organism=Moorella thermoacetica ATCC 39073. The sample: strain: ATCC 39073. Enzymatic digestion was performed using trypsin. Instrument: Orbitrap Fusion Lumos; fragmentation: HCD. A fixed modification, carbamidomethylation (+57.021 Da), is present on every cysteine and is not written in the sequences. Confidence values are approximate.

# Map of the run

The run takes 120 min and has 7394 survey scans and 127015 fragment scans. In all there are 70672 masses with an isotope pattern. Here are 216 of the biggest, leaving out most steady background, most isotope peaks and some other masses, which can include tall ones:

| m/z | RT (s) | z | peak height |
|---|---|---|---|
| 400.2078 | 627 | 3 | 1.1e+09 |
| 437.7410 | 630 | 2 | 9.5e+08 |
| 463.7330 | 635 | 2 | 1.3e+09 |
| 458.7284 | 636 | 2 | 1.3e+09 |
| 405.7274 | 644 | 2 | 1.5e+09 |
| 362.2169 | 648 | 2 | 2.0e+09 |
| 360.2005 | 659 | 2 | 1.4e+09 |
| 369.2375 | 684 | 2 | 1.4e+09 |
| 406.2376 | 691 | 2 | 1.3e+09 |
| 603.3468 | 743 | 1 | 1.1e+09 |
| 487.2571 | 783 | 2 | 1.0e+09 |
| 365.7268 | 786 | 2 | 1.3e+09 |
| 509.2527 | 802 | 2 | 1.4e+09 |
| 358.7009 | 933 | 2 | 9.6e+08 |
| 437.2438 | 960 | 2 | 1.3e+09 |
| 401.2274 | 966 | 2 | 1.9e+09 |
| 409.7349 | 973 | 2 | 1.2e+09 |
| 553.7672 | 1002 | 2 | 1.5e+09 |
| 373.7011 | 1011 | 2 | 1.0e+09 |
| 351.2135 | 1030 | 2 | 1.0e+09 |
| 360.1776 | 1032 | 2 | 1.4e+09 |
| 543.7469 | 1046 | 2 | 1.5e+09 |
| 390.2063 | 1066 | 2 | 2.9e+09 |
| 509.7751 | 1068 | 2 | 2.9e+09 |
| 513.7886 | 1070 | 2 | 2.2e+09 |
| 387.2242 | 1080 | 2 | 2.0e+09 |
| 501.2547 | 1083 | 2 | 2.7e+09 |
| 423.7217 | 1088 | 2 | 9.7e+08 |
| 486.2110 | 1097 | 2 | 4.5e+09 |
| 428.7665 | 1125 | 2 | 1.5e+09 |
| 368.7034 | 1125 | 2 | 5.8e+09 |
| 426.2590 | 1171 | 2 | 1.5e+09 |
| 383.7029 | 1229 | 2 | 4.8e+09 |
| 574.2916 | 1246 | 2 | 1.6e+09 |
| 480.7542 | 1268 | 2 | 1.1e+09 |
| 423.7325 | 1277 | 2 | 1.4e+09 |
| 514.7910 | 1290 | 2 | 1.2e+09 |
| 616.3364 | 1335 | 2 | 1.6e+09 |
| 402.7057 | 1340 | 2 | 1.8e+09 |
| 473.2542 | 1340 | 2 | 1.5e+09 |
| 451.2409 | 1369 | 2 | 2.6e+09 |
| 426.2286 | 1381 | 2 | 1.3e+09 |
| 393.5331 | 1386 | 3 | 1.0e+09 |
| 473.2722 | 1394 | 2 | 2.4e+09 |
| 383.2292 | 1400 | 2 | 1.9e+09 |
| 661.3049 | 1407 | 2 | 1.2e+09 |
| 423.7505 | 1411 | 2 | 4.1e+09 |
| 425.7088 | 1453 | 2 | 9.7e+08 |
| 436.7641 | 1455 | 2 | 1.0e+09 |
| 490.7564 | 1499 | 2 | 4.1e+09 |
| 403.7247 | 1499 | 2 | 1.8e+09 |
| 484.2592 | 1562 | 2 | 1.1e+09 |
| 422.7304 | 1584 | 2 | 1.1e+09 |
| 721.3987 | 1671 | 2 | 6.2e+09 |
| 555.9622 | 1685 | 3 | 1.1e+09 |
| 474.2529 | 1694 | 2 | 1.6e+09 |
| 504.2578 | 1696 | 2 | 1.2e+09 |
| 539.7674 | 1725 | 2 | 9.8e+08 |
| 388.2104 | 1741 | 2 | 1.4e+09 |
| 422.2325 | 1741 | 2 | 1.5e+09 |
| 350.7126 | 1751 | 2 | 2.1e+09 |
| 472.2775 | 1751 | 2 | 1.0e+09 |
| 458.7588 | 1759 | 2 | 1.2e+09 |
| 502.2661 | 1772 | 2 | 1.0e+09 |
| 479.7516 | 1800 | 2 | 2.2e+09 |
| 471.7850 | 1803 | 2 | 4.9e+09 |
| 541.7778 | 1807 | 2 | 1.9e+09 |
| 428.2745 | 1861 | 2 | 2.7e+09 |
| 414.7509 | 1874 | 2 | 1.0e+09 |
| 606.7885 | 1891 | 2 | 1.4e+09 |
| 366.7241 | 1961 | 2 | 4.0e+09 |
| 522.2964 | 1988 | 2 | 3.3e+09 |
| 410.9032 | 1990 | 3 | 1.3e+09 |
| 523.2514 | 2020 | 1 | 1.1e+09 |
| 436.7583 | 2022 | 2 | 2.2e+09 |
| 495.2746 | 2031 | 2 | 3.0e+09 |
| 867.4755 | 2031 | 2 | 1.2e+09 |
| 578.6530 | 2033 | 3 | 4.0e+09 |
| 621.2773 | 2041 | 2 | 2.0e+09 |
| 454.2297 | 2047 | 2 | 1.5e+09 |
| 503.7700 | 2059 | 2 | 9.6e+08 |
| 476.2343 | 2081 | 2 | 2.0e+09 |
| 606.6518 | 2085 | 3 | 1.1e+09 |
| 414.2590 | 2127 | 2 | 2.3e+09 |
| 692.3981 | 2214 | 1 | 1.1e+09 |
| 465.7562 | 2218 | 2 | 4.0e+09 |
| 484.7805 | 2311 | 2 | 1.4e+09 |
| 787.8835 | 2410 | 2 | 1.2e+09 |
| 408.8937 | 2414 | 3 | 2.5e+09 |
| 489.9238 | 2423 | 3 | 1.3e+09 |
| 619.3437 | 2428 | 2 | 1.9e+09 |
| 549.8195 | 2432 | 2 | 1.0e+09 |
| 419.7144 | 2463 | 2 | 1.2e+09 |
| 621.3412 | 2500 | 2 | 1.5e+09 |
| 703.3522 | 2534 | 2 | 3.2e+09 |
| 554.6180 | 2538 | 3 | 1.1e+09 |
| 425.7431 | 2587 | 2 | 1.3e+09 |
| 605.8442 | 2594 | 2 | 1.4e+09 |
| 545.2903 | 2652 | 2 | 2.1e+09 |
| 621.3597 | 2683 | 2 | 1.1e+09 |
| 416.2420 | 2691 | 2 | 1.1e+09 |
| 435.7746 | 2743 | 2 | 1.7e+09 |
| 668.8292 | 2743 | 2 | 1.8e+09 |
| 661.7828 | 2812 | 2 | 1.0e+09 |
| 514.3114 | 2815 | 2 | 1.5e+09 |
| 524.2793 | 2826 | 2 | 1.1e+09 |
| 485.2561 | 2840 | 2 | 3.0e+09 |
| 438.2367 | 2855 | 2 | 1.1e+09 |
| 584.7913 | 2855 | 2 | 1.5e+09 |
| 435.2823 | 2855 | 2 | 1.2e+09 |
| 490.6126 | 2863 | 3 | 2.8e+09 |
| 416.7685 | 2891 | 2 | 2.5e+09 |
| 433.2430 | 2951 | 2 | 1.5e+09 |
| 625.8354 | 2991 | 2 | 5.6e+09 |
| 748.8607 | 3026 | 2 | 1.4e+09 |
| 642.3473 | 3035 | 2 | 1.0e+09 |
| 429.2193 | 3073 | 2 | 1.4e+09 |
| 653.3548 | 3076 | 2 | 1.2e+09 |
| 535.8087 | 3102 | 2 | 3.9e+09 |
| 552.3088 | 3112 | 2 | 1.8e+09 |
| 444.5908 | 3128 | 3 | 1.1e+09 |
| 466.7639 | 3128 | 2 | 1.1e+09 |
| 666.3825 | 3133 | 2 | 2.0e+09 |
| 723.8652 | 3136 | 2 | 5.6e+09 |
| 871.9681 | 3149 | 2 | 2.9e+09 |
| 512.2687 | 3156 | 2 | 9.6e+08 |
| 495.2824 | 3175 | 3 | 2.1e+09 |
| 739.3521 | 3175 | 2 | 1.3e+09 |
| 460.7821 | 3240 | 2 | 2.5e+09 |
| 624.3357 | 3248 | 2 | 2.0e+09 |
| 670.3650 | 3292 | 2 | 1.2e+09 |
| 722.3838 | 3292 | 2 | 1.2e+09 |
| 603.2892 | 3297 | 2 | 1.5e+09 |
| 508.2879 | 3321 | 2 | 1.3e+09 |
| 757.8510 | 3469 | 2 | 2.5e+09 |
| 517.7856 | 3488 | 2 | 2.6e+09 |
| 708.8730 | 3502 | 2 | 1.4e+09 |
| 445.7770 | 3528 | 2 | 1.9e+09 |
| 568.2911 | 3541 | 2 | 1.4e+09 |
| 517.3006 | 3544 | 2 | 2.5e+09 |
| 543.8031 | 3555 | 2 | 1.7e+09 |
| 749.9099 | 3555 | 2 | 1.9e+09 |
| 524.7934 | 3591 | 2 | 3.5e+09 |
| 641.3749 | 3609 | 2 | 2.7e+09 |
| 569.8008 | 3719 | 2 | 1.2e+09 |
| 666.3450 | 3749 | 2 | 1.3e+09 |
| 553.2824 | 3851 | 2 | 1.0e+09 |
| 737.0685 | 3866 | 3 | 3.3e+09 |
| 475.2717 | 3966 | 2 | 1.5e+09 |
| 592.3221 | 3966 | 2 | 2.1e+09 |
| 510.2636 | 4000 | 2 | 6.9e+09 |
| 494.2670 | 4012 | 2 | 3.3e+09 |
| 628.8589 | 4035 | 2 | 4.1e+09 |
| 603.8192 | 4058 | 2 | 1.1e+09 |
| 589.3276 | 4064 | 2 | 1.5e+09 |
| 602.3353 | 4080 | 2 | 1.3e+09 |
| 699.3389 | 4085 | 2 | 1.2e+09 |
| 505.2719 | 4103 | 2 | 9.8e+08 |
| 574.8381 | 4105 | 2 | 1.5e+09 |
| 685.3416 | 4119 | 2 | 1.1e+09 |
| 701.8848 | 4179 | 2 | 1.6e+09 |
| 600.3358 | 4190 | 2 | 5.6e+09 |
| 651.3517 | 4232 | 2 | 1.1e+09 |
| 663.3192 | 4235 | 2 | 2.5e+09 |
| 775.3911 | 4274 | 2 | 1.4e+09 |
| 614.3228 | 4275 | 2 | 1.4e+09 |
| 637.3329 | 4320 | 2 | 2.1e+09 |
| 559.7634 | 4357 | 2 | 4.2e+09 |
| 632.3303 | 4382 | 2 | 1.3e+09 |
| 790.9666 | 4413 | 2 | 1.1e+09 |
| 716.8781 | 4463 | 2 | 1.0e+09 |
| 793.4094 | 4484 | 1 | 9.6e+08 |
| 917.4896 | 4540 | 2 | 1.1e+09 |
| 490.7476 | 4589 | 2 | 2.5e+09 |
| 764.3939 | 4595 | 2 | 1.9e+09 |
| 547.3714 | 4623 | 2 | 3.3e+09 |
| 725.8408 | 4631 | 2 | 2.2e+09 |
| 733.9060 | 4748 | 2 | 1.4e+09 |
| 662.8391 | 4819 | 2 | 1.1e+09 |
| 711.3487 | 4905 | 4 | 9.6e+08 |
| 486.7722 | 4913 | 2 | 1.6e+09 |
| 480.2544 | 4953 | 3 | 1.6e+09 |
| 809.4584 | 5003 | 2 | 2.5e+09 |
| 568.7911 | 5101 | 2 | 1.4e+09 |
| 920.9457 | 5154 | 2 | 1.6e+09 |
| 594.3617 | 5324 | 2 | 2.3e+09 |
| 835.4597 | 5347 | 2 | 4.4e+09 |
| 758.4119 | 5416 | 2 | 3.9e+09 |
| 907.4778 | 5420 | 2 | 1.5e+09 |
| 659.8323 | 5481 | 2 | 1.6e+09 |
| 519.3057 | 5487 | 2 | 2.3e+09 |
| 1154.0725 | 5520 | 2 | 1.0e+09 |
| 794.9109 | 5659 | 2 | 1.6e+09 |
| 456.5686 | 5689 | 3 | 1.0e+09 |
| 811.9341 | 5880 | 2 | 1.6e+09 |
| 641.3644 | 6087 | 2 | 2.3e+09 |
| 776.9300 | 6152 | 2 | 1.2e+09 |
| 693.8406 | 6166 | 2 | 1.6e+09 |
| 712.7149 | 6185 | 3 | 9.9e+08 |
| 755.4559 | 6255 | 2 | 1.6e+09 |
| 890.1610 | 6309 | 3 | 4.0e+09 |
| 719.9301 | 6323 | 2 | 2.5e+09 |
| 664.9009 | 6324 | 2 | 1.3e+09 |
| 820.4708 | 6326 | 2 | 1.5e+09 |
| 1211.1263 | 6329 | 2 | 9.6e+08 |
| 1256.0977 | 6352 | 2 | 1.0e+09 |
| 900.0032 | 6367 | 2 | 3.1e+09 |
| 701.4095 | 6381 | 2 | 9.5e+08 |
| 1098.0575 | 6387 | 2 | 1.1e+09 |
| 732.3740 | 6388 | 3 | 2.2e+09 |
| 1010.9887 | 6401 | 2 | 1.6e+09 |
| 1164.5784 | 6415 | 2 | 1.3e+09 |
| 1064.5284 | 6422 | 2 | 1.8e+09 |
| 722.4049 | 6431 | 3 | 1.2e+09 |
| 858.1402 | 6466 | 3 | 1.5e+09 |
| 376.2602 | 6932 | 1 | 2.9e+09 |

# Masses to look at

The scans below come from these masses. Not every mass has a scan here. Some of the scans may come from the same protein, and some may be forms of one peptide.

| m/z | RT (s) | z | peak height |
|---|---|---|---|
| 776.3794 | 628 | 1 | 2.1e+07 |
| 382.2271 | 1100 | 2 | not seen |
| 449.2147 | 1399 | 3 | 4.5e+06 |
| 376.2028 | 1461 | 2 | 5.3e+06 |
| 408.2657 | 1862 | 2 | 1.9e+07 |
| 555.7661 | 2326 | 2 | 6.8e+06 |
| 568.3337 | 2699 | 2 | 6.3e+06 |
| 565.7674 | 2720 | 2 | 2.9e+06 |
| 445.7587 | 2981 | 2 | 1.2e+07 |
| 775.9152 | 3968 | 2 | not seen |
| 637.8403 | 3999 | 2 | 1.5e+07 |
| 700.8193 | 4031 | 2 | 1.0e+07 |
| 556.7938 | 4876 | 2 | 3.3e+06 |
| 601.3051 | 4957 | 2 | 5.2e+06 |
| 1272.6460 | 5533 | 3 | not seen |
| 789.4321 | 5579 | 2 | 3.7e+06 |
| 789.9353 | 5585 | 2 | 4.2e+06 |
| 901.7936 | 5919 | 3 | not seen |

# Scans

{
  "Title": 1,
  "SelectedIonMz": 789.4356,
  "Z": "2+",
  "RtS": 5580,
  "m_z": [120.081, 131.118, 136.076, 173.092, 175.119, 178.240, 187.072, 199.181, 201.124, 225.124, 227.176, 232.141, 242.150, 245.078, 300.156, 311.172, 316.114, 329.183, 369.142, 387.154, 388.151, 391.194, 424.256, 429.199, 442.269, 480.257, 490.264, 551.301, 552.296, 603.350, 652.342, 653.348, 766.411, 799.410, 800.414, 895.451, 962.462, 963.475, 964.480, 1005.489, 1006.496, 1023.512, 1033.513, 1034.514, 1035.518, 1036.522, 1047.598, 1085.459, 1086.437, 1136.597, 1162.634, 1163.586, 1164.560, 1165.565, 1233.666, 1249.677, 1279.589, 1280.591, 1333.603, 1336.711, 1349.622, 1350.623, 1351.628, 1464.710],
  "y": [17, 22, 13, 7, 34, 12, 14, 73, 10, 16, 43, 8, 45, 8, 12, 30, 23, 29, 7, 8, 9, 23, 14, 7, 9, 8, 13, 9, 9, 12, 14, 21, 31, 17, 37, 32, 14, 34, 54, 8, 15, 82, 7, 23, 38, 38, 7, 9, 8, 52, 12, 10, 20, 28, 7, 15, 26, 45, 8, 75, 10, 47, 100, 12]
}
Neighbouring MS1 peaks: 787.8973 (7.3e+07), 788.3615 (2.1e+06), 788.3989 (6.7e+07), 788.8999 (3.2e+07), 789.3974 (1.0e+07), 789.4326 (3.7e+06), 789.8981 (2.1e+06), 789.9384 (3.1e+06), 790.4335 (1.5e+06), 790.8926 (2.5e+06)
Call: LQSLIQEYLVSER - 0.90
Fragment matches: 136.076 -> imm Y; 175.119 -> y1; 225.124 -> b2-NH3; 242.150 -> b2; 311.172 -> b3-H2O; 329.183 -> b3; 391.194 -> y3; 424.256 -> b4-H2O; 442.269 -> b4; 490.264 -> y4; 603.350 -> y5; 766.411 -> y6; 895.451 -> y7; 1023.512 -> y8; 1136.597 -> y9; 1249.677 -> y10; 1336.711 -> y11
Apparently also in the isolation window: ILADEAYFTATFGR (2+, m/z 787.90): 227.176 -> b2; 232.141 -> y2; 480.257 -> y4; 652.342 -> y6; 799.410 -> y7; 1033.513 -> y9

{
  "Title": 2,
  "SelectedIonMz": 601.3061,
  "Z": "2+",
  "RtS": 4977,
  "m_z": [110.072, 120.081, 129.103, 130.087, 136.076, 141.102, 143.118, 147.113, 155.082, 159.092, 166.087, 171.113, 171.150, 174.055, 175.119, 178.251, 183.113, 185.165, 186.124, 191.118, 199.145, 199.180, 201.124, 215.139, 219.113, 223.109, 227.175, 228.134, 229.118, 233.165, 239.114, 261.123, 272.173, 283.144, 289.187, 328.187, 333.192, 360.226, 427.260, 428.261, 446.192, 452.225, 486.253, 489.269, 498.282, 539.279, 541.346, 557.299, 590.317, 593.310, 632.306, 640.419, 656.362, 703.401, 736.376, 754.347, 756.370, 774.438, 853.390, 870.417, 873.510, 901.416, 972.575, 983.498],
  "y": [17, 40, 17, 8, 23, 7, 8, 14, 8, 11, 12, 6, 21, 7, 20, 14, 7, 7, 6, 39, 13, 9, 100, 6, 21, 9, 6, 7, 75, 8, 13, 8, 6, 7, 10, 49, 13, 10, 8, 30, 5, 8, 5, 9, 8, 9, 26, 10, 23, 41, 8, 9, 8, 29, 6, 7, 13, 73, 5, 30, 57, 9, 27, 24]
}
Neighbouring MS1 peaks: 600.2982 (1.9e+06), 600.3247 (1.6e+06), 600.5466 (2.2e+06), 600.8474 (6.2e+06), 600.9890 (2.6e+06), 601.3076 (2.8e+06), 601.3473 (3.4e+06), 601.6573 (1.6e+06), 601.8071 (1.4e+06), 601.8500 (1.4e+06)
Call: AFINYPYWK - 0.99
Fragment matches: 120.081 -> imm F; 129.103 -> y1-H2O; 130.087 -> y1-NH3; 136.076 -> imm Y; 147.113 -> y1; 159.092 -> imm W; 191.118 -> a2; 219.113 -> b2; 333.192 -> y2; 593.310 -> y4; 756.370 -> y5; 853.390 -> y6-NH3; 870.417 -> y6; 983.498 -> y7
Apparently also in the isolation window: DIVVALTEAAAK (2+, m/z 600.85): 229.118 -> b2; 289.187 -> y3; 328.187 -> b3; 360.226 -> y4; 489.269 -> y5; 590.317 -> y6; 703.401 -> y7; 774.438 -> y8; 873.510 -> y9; 972.575 -> y10

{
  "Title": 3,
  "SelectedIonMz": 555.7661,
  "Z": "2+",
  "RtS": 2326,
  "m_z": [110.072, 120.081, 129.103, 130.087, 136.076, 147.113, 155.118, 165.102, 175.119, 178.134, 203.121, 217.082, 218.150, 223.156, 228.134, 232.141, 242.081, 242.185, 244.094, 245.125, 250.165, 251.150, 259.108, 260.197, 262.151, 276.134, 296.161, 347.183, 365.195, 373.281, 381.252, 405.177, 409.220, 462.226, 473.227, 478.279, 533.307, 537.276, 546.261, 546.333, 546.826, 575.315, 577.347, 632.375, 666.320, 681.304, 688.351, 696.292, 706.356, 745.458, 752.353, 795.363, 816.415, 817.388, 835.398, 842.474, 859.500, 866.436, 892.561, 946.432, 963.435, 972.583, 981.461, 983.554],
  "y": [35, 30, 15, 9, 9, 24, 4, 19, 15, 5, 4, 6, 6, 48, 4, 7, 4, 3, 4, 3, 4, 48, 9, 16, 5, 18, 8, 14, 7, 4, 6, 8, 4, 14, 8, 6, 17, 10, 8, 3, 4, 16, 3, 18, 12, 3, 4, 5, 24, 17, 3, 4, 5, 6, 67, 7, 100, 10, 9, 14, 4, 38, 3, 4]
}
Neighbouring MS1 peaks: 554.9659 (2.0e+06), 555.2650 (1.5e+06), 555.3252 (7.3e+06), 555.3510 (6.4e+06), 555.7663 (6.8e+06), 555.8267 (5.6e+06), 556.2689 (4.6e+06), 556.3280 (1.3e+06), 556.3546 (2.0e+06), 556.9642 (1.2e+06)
Call: FQEMITEGR - 0.99
Fragment matches: 120.081 -> imm F; 175.119 -> y1; 232.141 -> y2; 259.108 -> b2-NH3; 276.134 -> b2; 405.177 -> b3; 462.226 -> y4; 473.227 -> y8-H2O(2+); 575.315 -> y5; 688.351 -> y6-H2O; 706.356 -> y6; 817.388 -> y7-H2O; 835.398 -> y7; 946.432 -> y8-NH3
Apparently also in the isolation window: HLNLVASISR (2+, m/z 555.33): 251.150 -> b2; 262.151 -> y2; 365.195 -> b3; 478.279 -> b4; 533.307 -> y5; 577.347 -> b5; 632.375 -> y6; 745.458 -> y7; 859.500 -> y8; 972.583 -> y9

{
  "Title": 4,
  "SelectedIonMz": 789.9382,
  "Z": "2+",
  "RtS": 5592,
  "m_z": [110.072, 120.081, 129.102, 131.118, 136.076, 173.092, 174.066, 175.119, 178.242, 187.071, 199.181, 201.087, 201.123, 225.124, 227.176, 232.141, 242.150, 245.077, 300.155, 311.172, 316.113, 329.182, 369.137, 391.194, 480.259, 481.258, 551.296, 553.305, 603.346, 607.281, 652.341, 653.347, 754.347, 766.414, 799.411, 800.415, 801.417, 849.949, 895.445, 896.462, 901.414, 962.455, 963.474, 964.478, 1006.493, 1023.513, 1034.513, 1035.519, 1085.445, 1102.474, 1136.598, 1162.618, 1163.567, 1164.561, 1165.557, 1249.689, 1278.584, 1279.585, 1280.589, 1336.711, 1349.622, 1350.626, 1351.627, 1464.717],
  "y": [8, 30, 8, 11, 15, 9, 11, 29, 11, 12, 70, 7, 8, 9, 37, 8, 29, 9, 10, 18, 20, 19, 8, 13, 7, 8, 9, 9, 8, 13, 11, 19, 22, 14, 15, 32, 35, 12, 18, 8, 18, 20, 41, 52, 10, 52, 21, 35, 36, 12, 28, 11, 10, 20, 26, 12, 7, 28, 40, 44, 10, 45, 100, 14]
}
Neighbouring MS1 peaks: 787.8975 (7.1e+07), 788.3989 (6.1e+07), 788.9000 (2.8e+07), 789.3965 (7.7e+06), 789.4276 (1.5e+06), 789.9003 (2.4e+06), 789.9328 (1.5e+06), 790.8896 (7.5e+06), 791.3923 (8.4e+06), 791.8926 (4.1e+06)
Call: LQSLIQEYLVSER picked at isotope +1 - 0.90
Fragment matches: 136.076 -> imm Y; 175.119 -> y1; 225.124 -> b2-NH3; 242.150 -> b2; 311.172 -> b3-H2O; 329.182 -> b3; 391.194 -> y3; 603.346 -> y5; 766.414 -> y6; 895.445 -> y7; 1006.493 -> y8-NH3; 1023.513 -> y8; 1136.598 -> y9; 1249.689 -> y10; 1336.711 -> y11

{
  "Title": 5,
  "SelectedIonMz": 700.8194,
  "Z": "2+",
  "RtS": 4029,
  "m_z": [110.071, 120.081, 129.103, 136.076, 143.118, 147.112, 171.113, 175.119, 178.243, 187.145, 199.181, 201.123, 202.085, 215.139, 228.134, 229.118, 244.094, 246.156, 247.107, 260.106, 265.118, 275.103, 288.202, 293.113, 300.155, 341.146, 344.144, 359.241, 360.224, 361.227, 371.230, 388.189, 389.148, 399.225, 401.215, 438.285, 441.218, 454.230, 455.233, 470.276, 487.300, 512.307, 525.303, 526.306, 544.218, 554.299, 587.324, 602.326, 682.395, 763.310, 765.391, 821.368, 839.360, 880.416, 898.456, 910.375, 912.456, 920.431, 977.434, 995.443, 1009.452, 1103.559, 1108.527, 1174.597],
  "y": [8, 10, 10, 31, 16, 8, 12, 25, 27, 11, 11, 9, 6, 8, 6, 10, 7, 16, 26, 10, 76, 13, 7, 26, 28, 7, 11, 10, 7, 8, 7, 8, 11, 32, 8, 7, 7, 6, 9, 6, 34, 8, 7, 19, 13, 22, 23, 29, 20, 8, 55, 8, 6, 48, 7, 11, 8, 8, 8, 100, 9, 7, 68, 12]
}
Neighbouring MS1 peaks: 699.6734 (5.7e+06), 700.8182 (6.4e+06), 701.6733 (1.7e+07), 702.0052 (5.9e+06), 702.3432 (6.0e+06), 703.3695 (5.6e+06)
Call: EYLDDYDQLAR - 0.99
Fragment matches: 136.076 -> imm Y; 175.119 -> y1; 201.123 -> int. LD-CO; 229.118 -> int. LD; 244.094 -> int. DQ; 246.156 -> y2; 265.118 -> a2; 275.103 -> b2-H2O; 293.113 -> b2; 344.144 -> int. LDD; 359.241 -> y3; 388.189 -> b3-H2O; 470.276 -> y4-NH3; 487.300 -> y4; 602.326 -> y5; 765.391 -> y6; 880.416 -> y7; 977.434 -> y8-H2O; 995.443 -> y8; 1108.527 -> y9

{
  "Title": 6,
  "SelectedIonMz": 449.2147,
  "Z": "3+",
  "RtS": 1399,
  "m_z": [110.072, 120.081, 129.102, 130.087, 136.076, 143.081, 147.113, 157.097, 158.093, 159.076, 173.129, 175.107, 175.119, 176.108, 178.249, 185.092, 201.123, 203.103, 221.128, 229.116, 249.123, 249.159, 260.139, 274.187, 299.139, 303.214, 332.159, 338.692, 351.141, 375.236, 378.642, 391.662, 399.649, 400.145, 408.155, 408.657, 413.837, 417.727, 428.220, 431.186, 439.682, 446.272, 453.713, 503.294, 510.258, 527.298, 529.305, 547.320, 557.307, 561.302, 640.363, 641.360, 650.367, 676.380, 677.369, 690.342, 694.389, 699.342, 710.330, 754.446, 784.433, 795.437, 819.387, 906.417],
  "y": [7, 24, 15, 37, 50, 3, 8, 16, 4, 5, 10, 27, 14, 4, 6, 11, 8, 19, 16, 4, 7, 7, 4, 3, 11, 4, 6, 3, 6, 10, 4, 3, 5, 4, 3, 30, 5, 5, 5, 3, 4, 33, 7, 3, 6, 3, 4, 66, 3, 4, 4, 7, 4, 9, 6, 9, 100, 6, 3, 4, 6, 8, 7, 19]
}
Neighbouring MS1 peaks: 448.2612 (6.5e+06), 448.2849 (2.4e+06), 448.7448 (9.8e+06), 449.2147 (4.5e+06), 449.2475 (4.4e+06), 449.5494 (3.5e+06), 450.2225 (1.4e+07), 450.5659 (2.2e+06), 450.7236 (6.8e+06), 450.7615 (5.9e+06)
Call: YYLSEEEEKR - 0.99
Fragment matches: 136.076 -> imm Y; 158.093 -> y1-NH3; 175.119 -> y1; 299.139 -> a2; 303.214 -> y2; 453.713 -> y7(2+); 510.258 -> y8(2+); 561.302 -> y4; 690.342 -> y5; 819.387 -> y6; 906.417 -> y7
Apparently also in the isolation window: TTFTATVR (2+, m/z 448.75): 203.103 -> b2; 274.187 -> y2; 375.236 -> y3; 446.272 -> y4; 547.320 -> y5; 694.389 -> y6; 795.437 -> y7

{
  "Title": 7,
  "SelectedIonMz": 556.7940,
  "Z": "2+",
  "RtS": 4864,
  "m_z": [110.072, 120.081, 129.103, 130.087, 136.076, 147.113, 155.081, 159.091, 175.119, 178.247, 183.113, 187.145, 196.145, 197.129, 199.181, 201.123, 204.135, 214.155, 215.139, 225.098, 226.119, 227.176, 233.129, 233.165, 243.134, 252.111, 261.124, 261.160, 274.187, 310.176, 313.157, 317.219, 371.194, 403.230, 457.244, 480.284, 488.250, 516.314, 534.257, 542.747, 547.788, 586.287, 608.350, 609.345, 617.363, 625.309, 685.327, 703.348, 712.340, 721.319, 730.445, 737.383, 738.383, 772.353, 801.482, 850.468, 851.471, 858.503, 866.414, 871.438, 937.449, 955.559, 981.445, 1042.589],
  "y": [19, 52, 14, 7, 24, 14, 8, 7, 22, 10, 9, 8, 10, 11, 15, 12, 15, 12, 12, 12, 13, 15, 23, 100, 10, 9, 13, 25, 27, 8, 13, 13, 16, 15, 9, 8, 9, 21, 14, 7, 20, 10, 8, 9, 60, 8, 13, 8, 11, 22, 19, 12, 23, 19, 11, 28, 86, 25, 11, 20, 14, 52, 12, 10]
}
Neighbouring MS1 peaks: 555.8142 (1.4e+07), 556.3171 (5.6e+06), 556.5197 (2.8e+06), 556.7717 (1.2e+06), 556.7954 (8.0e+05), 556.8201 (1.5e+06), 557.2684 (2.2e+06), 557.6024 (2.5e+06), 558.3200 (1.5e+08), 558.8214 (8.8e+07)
Call: QIVWEFYK - 0.99
Fragment matches: 120.081 -> imm F; 129.103 -> y1-H2O; 130.087 -> y1-NH3; 136.076 -> imm Y; 147.113 -> y1; 159.091 -> imm W; 214.155 -> a2; 310.176 -> y2; 457.244 -> y3; 547.788 -> p-H2O(2+); 586.287 -> y4; 871.438 -> y6
Apparently also in the isolation window: FILEQYIGK (2+, m/z 555.81): 204.135 -> y2; 261.160 -> b2; 317.219 -> y3; 480.284 -> y4; 737.383 -> y6; 850.468 -> y7

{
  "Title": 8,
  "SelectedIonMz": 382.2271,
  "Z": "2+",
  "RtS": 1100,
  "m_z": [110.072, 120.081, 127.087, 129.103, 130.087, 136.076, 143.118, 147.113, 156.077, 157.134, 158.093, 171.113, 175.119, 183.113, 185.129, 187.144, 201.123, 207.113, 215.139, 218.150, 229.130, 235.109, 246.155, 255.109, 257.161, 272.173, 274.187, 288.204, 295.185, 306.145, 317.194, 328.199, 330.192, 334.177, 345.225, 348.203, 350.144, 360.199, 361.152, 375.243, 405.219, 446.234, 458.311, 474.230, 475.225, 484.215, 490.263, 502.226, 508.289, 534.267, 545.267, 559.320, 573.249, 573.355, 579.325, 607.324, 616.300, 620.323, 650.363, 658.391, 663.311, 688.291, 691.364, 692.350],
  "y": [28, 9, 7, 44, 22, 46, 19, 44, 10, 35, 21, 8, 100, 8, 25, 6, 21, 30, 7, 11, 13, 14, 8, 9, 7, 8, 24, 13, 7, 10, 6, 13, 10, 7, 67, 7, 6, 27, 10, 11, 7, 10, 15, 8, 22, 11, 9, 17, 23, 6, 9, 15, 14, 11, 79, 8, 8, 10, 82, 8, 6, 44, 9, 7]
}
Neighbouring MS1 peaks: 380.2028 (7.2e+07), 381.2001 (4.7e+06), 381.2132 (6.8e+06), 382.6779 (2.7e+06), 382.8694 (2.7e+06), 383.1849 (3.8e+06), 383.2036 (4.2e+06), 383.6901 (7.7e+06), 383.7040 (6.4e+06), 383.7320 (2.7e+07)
Call: IAAYVAR - 0.99
Fragment matches: 136.076 -> imm Y; 143.118 -> int. VA-CO; 157.134 -> a2; 158.093 -> y1-NH3; 171.113 -> int. VA; 175.119 -> y1; 185.129 -> b2; 207.113 -> int. AY-CO; 229.130 -> y2-NH3; 235.109 -> int. AY; 246.155 -> y2; 306.145 -> int. AAY; 328.199 -> y3-NH3; 334.177 -> int. AYV; 345.225 -> y3; 508.289 -> y4; 579.325 -> y5; 650.363 -> y6

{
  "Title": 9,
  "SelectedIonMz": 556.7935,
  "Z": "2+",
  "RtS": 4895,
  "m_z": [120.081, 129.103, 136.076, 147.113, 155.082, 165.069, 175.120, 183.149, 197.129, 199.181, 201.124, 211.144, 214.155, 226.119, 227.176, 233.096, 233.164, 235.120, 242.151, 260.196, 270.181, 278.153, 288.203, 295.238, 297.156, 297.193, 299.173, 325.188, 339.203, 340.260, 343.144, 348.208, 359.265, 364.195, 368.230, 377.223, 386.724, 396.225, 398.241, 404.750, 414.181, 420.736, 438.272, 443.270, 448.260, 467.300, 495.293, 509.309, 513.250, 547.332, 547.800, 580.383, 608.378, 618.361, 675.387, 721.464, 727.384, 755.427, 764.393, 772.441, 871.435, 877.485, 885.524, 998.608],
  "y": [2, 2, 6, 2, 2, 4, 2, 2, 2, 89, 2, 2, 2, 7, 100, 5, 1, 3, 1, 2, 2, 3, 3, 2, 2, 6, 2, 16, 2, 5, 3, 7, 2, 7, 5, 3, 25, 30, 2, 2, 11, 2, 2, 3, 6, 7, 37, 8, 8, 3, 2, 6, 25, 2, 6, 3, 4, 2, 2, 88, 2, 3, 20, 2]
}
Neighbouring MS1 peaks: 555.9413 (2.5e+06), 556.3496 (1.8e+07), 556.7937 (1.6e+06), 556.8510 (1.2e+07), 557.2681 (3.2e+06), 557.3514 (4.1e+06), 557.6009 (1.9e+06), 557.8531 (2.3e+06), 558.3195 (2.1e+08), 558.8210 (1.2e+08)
Call: QIVWEFYK - 0.80; else anything else - 0.20
Fragment matches: 120.081 -> imm F; 129.103 -> y1-H2O; 136.076 -> imm Y; 147.113 -> y1; 214.155 -> a2; 242.151 -> b2; 871.435 -> y6

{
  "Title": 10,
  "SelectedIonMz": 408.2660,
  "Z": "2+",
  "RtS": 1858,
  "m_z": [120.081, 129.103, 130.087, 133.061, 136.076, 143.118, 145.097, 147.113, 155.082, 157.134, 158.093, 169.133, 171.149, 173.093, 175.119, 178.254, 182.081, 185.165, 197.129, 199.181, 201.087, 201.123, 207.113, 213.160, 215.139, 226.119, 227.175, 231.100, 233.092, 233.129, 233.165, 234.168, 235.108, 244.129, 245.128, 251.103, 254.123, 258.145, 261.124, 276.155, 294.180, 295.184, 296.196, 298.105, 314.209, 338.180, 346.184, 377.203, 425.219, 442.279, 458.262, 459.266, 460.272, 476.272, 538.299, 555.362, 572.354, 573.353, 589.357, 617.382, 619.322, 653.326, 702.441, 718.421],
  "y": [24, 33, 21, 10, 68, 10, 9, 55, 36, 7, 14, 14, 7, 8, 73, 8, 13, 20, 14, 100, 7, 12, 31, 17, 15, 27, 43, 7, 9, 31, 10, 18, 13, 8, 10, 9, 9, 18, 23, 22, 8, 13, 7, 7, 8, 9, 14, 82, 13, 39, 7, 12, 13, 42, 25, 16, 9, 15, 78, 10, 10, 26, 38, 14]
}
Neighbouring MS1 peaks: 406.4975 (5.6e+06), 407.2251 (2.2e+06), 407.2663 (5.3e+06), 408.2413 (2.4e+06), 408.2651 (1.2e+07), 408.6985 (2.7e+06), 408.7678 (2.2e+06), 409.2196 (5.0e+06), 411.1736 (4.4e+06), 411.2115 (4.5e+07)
Call: ILIVTEK - 0.99
Fragment matches: 129.103 -> y1-H2O; 130.087 -> y1-NH3; 147.113 -> y1; 199.181 -> a2; 227.175 -> b2; 258.145 -> y2-H2O; 276.155 -> y2; 295.184 -> y5(2+); 296.196 -> int. IVT-H2O; 314.209 -> int. IVT; 377.203 -> y3; 458.262 -> y4-H2O; 476.272 -> y4; 589.357 -> y5; 702.441 -> y6

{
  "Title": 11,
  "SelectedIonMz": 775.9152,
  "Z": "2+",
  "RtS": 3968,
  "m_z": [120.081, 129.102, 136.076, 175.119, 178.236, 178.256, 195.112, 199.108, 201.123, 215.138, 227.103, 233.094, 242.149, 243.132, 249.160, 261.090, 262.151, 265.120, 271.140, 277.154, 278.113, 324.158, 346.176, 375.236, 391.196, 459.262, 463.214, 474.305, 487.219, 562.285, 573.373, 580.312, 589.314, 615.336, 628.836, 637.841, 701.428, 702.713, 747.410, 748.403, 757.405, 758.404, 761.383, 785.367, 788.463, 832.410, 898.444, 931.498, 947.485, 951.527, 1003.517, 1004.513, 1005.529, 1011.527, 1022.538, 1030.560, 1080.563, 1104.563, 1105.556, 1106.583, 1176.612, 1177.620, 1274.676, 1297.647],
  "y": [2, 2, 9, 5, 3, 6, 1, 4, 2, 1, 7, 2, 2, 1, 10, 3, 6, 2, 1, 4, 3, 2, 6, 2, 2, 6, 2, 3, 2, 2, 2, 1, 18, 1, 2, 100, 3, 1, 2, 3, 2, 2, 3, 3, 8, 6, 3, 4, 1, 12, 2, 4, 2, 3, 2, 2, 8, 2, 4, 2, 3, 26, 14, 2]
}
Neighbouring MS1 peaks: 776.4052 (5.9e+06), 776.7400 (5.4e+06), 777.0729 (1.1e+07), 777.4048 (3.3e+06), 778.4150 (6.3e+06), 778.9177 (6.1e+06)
Call: YLPPEYSQVVISR - 0.99
Fragment matches: 136.076 -> imm Y; 175.119 -> y1; 195.112 -> int. PP; 199.108 -> int. PE-CO; 201.123 -> int. IS; 227.103 -> int. PE; 249.160 -> a2; 262.151 -> y2; 277.154 -> b2; 324.158 -> int. PPE; 375.236 -> y3; 474.305 -> y4; 487.219 -> int. PPEY; 573.373 -> y5; 580.312 -> y10-H2O(2+); 589.314 -> y10(2+); 628.836 -> y11-H2O(2+); 637.841 -> y11(2+); 701.428 -> y6; 788.463 -> y7; 951.527 -> y8; 1080.563 -> y9; 1177.620 -> y10; 1274.676 -> y11
Apparently also in the isolation window: FQSGDHIIITGQVVAAQVNSDK (3+, m/z 776.41): 463.214 -> y4; 562.285 -> y5; 761.383 -> y7; 898.444 -> b8; 1011.527 -> b9; 1030.560 -> y10; 1297.647 -> b12

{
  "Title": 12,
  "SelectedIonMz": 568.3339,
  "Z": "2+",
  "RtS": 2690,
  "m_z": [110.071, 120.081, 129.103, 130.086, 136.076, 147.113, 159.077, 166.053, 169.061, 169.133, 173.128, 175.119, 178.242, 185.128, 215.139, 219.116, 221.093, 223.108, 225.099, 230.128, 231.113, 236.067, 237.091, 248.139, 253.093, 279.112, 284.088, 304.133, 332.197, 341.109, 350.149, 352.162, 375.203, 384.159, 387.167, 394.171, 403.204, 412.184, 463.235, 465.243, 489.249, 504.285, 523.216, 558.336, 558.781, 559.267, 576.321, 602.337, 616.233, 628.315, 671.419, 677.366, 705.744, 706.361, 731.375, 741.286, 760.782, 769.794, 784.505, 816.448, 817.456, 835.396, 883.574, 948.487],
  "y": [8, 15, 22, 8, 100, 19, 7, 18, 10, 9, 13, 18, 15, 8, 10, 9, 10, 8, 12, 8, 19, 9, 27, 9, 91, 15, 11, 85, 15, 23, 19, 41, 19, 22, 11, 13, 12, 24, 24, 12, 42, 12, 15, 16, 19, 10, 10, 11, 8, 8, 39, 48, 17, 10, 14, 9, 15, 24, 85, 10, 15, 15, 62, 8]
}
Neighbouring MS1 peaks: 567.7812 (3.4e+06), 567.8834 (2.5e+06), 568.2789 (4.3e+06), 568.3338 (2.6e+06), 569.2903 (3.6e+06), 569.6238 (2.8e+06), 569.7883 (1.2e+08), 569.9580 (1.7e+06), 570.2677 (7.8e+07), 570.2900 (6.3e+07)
Call: DHVLLQAIAR - 0.99
Fragment matches: 110.071 -> imm H; 175.119 -> y1; 225.099 -> a2; 253.093 -> b2; 352.162 -> b3; 465.243 -> b4; 558.336 -> y5; 671.419 -> y6; 784.505 -> y7; 883.574 -> y8

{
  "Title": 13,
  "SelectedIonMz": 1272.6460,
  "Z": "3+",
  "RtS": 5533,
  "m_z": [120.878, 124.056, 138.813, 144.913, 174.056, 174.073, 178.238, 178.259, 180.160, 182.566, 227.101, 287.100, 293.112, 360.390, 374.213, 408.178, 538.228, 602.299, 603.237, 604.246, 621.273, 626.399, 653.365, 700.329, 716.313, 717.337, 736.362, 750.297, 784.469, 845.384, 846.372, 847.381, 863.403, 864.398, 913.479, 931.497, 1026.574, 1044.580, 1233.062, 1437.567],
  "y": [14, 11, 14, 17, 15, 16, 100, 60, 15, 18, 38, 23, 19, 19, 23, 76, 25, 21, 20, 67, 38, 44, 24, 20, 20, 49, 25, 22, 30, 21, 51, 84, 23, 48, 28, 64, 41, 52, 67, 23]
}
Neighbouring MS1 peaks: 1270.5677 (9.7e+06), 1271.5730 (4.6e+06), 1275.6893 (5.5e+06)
Call: no reliable match

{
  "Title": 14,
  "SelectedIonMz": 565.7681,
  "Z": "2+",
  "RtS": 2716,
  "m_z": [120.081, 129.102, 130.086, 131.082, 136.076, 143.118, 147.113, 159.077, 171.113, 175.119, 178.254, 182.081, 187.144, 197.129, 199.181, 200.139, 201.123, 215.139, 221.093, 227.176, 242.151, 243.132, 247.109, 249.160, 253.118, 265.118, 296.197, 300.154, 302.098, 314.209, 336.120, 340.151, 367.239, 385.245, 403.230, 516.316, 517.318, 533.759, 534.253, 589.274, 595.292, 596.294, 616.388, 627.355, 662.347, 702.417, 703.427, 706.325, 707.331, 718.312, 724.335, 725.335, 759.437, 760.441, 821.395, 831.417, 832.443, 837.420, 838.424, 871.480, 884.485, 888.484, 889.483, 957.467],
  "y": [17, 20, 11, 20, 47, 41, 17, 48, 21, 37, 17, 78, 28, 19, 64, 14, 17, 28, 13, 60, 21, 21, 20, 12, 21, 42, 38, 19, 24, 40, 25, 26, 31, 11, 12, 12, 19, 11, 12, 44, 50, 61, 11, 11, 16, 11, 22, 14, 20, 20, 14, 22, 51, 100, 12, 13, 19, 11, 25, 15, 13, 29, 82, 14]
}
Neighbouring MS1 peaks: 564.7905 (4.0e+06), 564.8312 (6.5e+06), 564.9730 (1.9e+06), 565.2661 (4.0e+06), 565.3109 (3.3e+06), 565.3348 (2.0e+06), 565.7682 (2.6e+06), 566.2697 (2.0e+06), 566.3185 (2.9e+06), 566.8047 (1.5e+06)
Call: EYIEPMGYK picked at isotope +1 - 0.85; else anything else - 0.15
Fragment matches: 129.102 -> y1-H2O; 130.086 -> y1-NH3; 136.076 -> imm Y; 147.113 -> y1; 265.118 -> a2; 595.292 -> y5; 596.294 -> y5+i; 706.325 -> y6-H2O; 707.331 -> y6-H2O+i; 724.335 -> y6; 725.335 -> y6+i; 837.420 -> y7; 838.424 -> y7+i

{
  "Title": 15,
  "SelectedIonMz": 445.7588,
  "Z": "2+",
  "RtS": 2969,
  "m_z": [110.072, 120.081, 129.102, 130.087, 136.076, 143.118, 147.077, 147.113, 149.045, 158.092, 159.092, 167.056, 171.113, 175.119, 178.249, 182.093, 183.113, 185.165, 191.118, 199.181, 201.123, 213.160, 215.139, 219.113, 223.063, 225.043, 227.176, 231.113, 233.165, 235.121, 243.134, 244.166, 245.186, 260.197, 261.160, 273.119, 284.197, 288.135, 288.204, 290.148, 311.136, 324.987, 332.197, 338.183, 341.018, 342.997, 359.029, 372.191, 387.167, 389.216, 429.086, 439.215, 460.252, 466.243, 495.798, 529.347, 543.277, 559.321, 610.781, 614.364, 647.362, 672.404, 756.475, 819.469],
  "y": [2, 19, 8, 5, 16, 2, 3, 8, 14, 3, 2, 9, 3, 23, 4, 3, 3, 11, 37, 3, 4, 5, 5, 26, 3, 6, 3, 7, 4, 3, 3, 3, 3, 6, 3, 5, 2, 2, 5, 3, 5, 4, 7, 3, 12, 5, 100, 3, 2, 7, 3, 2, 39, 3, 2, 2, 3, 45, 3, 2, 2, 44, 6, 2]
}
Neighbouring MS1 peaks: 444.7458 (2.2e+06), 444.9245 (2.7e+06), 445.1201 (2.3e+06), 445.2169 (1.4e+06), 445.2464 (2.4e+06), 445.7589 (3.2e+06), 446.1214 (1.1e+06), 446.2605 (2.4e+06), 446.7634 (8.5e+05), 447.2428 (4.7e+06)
Call: AFLVAVDR - 0.99
Fragment matches: 120.081 -> imm F; 143.118 -> int. VA-CO; 158.092 -> y1-NH3; 171.113 -> int. VA; 175.119 -> y1; 185.165 -> int. LV-CO; 191.118 -> a2; 213.160 -> int. LV; 219.113 -> b2; 233.165 -> int. FL-CO; 261.160 -> int. FL; 273.119 -> y2-NH3; 284.197 -> int. LVA; 290.148 -> y2; 332.197 -> b3; 372.191 -> y3-NH3; 389.216 -> y3; 460.252 -> y4; 559.321 -> y5; 672.404 -> y6; 819.469 -> y7

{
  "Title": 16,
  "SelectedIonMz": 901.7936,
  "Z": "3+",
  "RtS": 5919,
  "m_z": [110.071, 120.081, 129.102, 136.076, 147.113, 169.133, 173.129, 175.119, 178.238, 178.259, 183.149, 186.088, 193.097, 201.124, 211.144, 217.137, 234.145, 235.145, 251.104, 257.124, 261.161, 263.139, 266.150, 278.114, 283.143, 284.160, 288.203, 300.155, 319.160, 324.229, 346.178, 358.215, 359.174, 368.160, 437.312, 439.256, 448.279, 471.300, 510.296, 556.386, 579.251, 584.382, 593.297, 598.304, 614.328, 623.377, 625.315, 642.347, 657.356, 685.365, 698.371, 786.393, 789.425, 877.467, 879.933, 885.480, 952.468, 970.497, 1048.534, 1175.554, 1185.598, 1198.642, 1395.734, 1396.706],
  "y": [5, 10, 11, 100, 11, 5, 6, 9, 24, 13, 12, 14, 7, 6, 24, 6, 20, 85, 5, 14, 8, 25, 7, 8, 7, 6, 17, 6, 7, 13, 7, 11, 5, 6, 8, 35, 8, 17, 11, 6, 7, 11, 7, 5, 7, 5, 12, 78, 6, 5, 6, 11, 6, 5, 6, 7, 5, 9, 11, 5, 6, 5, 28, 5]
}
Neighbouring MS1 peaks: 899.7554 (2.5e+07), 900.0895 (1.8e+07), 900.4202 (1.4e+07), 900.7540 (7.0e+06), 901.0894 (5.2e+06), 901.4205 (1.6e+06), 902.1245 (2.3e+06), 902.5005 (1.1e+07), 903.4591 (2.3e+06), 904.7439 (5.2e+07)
Call: YSIAESIADGTTVPLHYSLAPNDLR - 0.90
Fragment matches: 110.071 -> imm H; 136.076 -> imm Y; 175.119 -> y1; 251.104 -> b2; 288.203 -> y2; 300.155 -> int. IAD; 346.178 -> b3-H2O; 593.297 -> y10(2+); 614.328 -> y5; 685.365 -> y6; 698.371 -> y12(2+); 789.425 -> y14-H2O(2+); 877.467 -> y16(2+); 885.480 -> y8; 970.497 -> y18(2+); 1048.534 -> y9; 1185.598 -> y10; 1395.734 -> y12

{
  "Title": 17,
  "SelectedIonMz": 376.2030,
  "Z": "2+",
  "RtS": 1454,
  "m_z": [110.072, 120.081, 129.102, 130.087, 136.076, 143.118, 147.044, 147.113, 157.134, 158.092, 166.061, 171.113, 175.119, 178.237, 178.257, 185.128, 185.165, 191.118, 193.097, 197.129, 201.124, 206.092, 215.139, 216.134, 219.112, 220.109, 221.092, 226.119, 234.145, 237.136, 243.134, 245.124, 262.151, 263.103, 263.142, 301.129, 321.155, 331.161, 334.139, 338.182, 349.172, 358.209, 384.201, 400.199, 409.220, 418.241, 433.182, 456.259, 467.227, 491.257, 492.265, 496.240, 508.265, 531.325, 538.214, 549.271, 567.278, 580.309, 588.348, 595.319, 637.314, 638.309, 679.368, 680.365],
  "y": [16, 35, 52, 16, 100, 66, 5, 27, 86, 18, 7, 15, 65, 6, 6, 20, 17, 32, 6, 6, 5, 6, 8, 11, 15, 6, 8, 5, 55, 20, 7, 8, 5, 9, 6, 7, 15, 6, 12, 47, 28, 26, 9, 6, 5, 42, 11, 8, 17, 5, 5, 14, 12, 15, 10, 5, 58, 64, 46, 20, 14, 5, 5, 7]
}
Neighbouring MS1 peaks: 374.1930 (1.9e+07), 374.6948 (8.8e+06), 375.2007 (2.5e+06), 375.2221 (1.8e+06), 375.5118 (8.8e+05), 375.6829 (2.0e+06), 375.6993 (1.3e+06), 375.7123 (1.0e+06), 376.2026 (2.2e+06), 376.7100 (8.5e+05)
Call: ALAFDSK - 0.99
Fragment matches: 120.081 -> imm F; 129.102 -> y1-H2O; 130.087 -> y1-NH3; 147.113 -> y1; 157.134 -> a2; 185.128 -> b2; 216.134 -> y2-H2O; 234.145 -> y2; 331.161 -> y3-H2O; 334.139 -> int. AFD; 349.172 -> y3; 496.240 -> y4; 549.271 -> y5-H2O; 567.278 -> y5; 680.365 -> y6

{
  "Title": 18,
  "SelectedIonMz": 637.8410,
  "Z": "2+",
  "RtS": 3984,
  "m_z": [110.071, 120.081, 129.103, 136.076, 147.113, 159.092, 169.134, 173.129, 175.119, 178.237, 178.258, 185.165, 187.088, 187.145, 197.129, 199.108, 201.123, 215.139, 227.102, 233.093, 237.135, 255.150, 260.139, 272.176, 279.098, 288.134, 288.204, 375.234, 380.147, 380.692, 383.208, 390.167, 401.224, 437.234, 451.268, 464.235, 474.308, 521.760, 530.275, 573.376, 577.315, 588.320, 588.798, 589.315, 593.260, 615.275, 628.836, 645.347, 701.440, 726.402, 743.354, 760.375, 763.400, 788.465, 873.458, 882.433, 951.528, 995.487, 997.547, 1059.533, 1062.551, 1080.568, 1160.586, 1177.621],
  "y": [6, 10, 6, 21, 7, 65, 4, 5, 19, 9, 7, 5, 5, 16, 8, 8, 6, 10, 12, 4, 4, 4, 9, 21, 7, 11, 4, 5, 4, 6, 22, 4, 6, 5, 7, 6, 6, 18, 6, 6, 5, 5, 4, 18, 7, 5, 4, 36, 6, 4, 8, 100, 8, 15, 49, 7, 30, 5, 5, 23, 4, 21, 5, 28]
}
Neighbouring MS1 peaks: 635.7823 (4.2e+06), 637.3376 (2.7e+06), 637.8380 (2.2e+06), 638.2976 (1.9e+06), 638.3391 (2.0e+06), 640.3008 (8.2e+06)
Against scan 11, the neutral mass is about 276.15 Da lighter. The peaks in common include that scan's y4, y5, y6, y7, y8, y9, y10 and y10(2+).
Call: PPEYSQVVISR - 0.99
Fragment matches: 136.076 -> imm Y; 175.119 -> y1; 375.234 -> y3; 380.147 -> int. EYS; 390.167 -> int. PEY; 474.308 -> y4; 573.376 -> y5; 589.315 -> y10(2+); 628.836 -> p-H2O(2+); 701.440 -> y6; 788.465 -> y7; 882.433 -> b8-H2O; 951.528 -> y8; 1062.551 -> y9-H2O; 1080.568 -> y9; 1160.586 -> y10-NH3; 1177.621 -> y10

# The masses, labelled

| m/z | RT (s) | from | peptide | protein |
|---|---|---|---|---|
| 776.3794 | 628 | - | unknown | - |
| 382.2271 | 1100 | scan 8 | IAAYVAR | Type I restriction enzyme endonuclease subunit (Q2RHW7) |
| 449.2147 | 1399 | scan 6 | YYLSEEEEKR | Type I restriction enzyme endonuclease subunit (Q2RHW7) |
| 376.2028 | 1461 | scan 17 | ALAFDSK | Type I restriction enzyme endonuclease subunit (Q2RHW7) |
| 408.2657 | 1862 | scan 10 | ILIVTEK | Type I restriction enzyme endonuclease subunit (Q2RHW7) |
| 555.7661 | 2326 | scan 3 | FQEMITEGR | Type I restriction enzyme endonuclease subunit (Q2RHW7) |
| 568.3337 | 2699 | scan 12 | DHVLLQAIAR | Type I restriction enzyme endonuclease subunit (Q2RHW7) |
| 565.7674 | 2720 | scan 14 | EYIEPMGYK picked at isotope +1 | Type I restriction enzyme endonuclease subunit (Q2RHW7) |
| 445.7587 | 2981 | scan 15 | AFLVAVDR | Type I restriction enzyme endonuclease subunit (Q2RHW7) |
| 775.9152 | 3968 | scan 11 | YLPPEYSQVVISR | Type I restriction enzyme endonuclease subunit (Q2RHW7) |
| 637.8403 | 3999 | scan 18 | PPEYSQVVISR | Type I restriction enzyme endonuclease subunit (Q2RHW7) |
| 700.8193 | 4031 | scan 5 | EYLDDYDQLAR | Type I restriction enzyme endonuclease subunit (Q2RHW7) |
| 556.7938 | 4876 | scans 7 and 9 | QIVWEFYK | Type I restriction enzyme endonuclease subunit (Q2RHW7) |
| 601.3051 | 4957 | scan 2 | AFINYPYWK | Type I restriction enzyme endonuclease subunit (Q2RHW7) |
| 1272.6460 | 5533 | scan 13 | unknown | - |
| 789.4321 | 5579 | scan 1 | LQSLIQEYLVSER | Type I restriction enzyme endonuclease subunit (Q2RHW7) |
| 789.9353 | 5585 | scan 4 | LQSLIQEYLVSER picked at isotope +1 | Type I restriction enzyme endonuclease subunit (Q2RHW7) |
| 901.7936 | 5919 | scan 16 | YSIAESIADGTTVPLHYSLAPNDLR | Type I restriction enzyme endonuclease subunit (Q2RHW7) |

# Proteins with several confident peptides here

- Scans 1, 2, 3, 4, 5, 6, 7, 8, 10, 11, 12, 14, 15, 16, 17 and 18: 15 peptides of Type I restriction enzyme endonuclease subunit (Moth_1670, Q2RHW7). These scans cover residues 435-459, 507-513, 517-533, 546-558, 569-578, 592-598, 619-628, 659-665, 681-689, 743-753, 865-877, 913-921 and 929-936 of its 965 residues. Scan 9 may belong here too.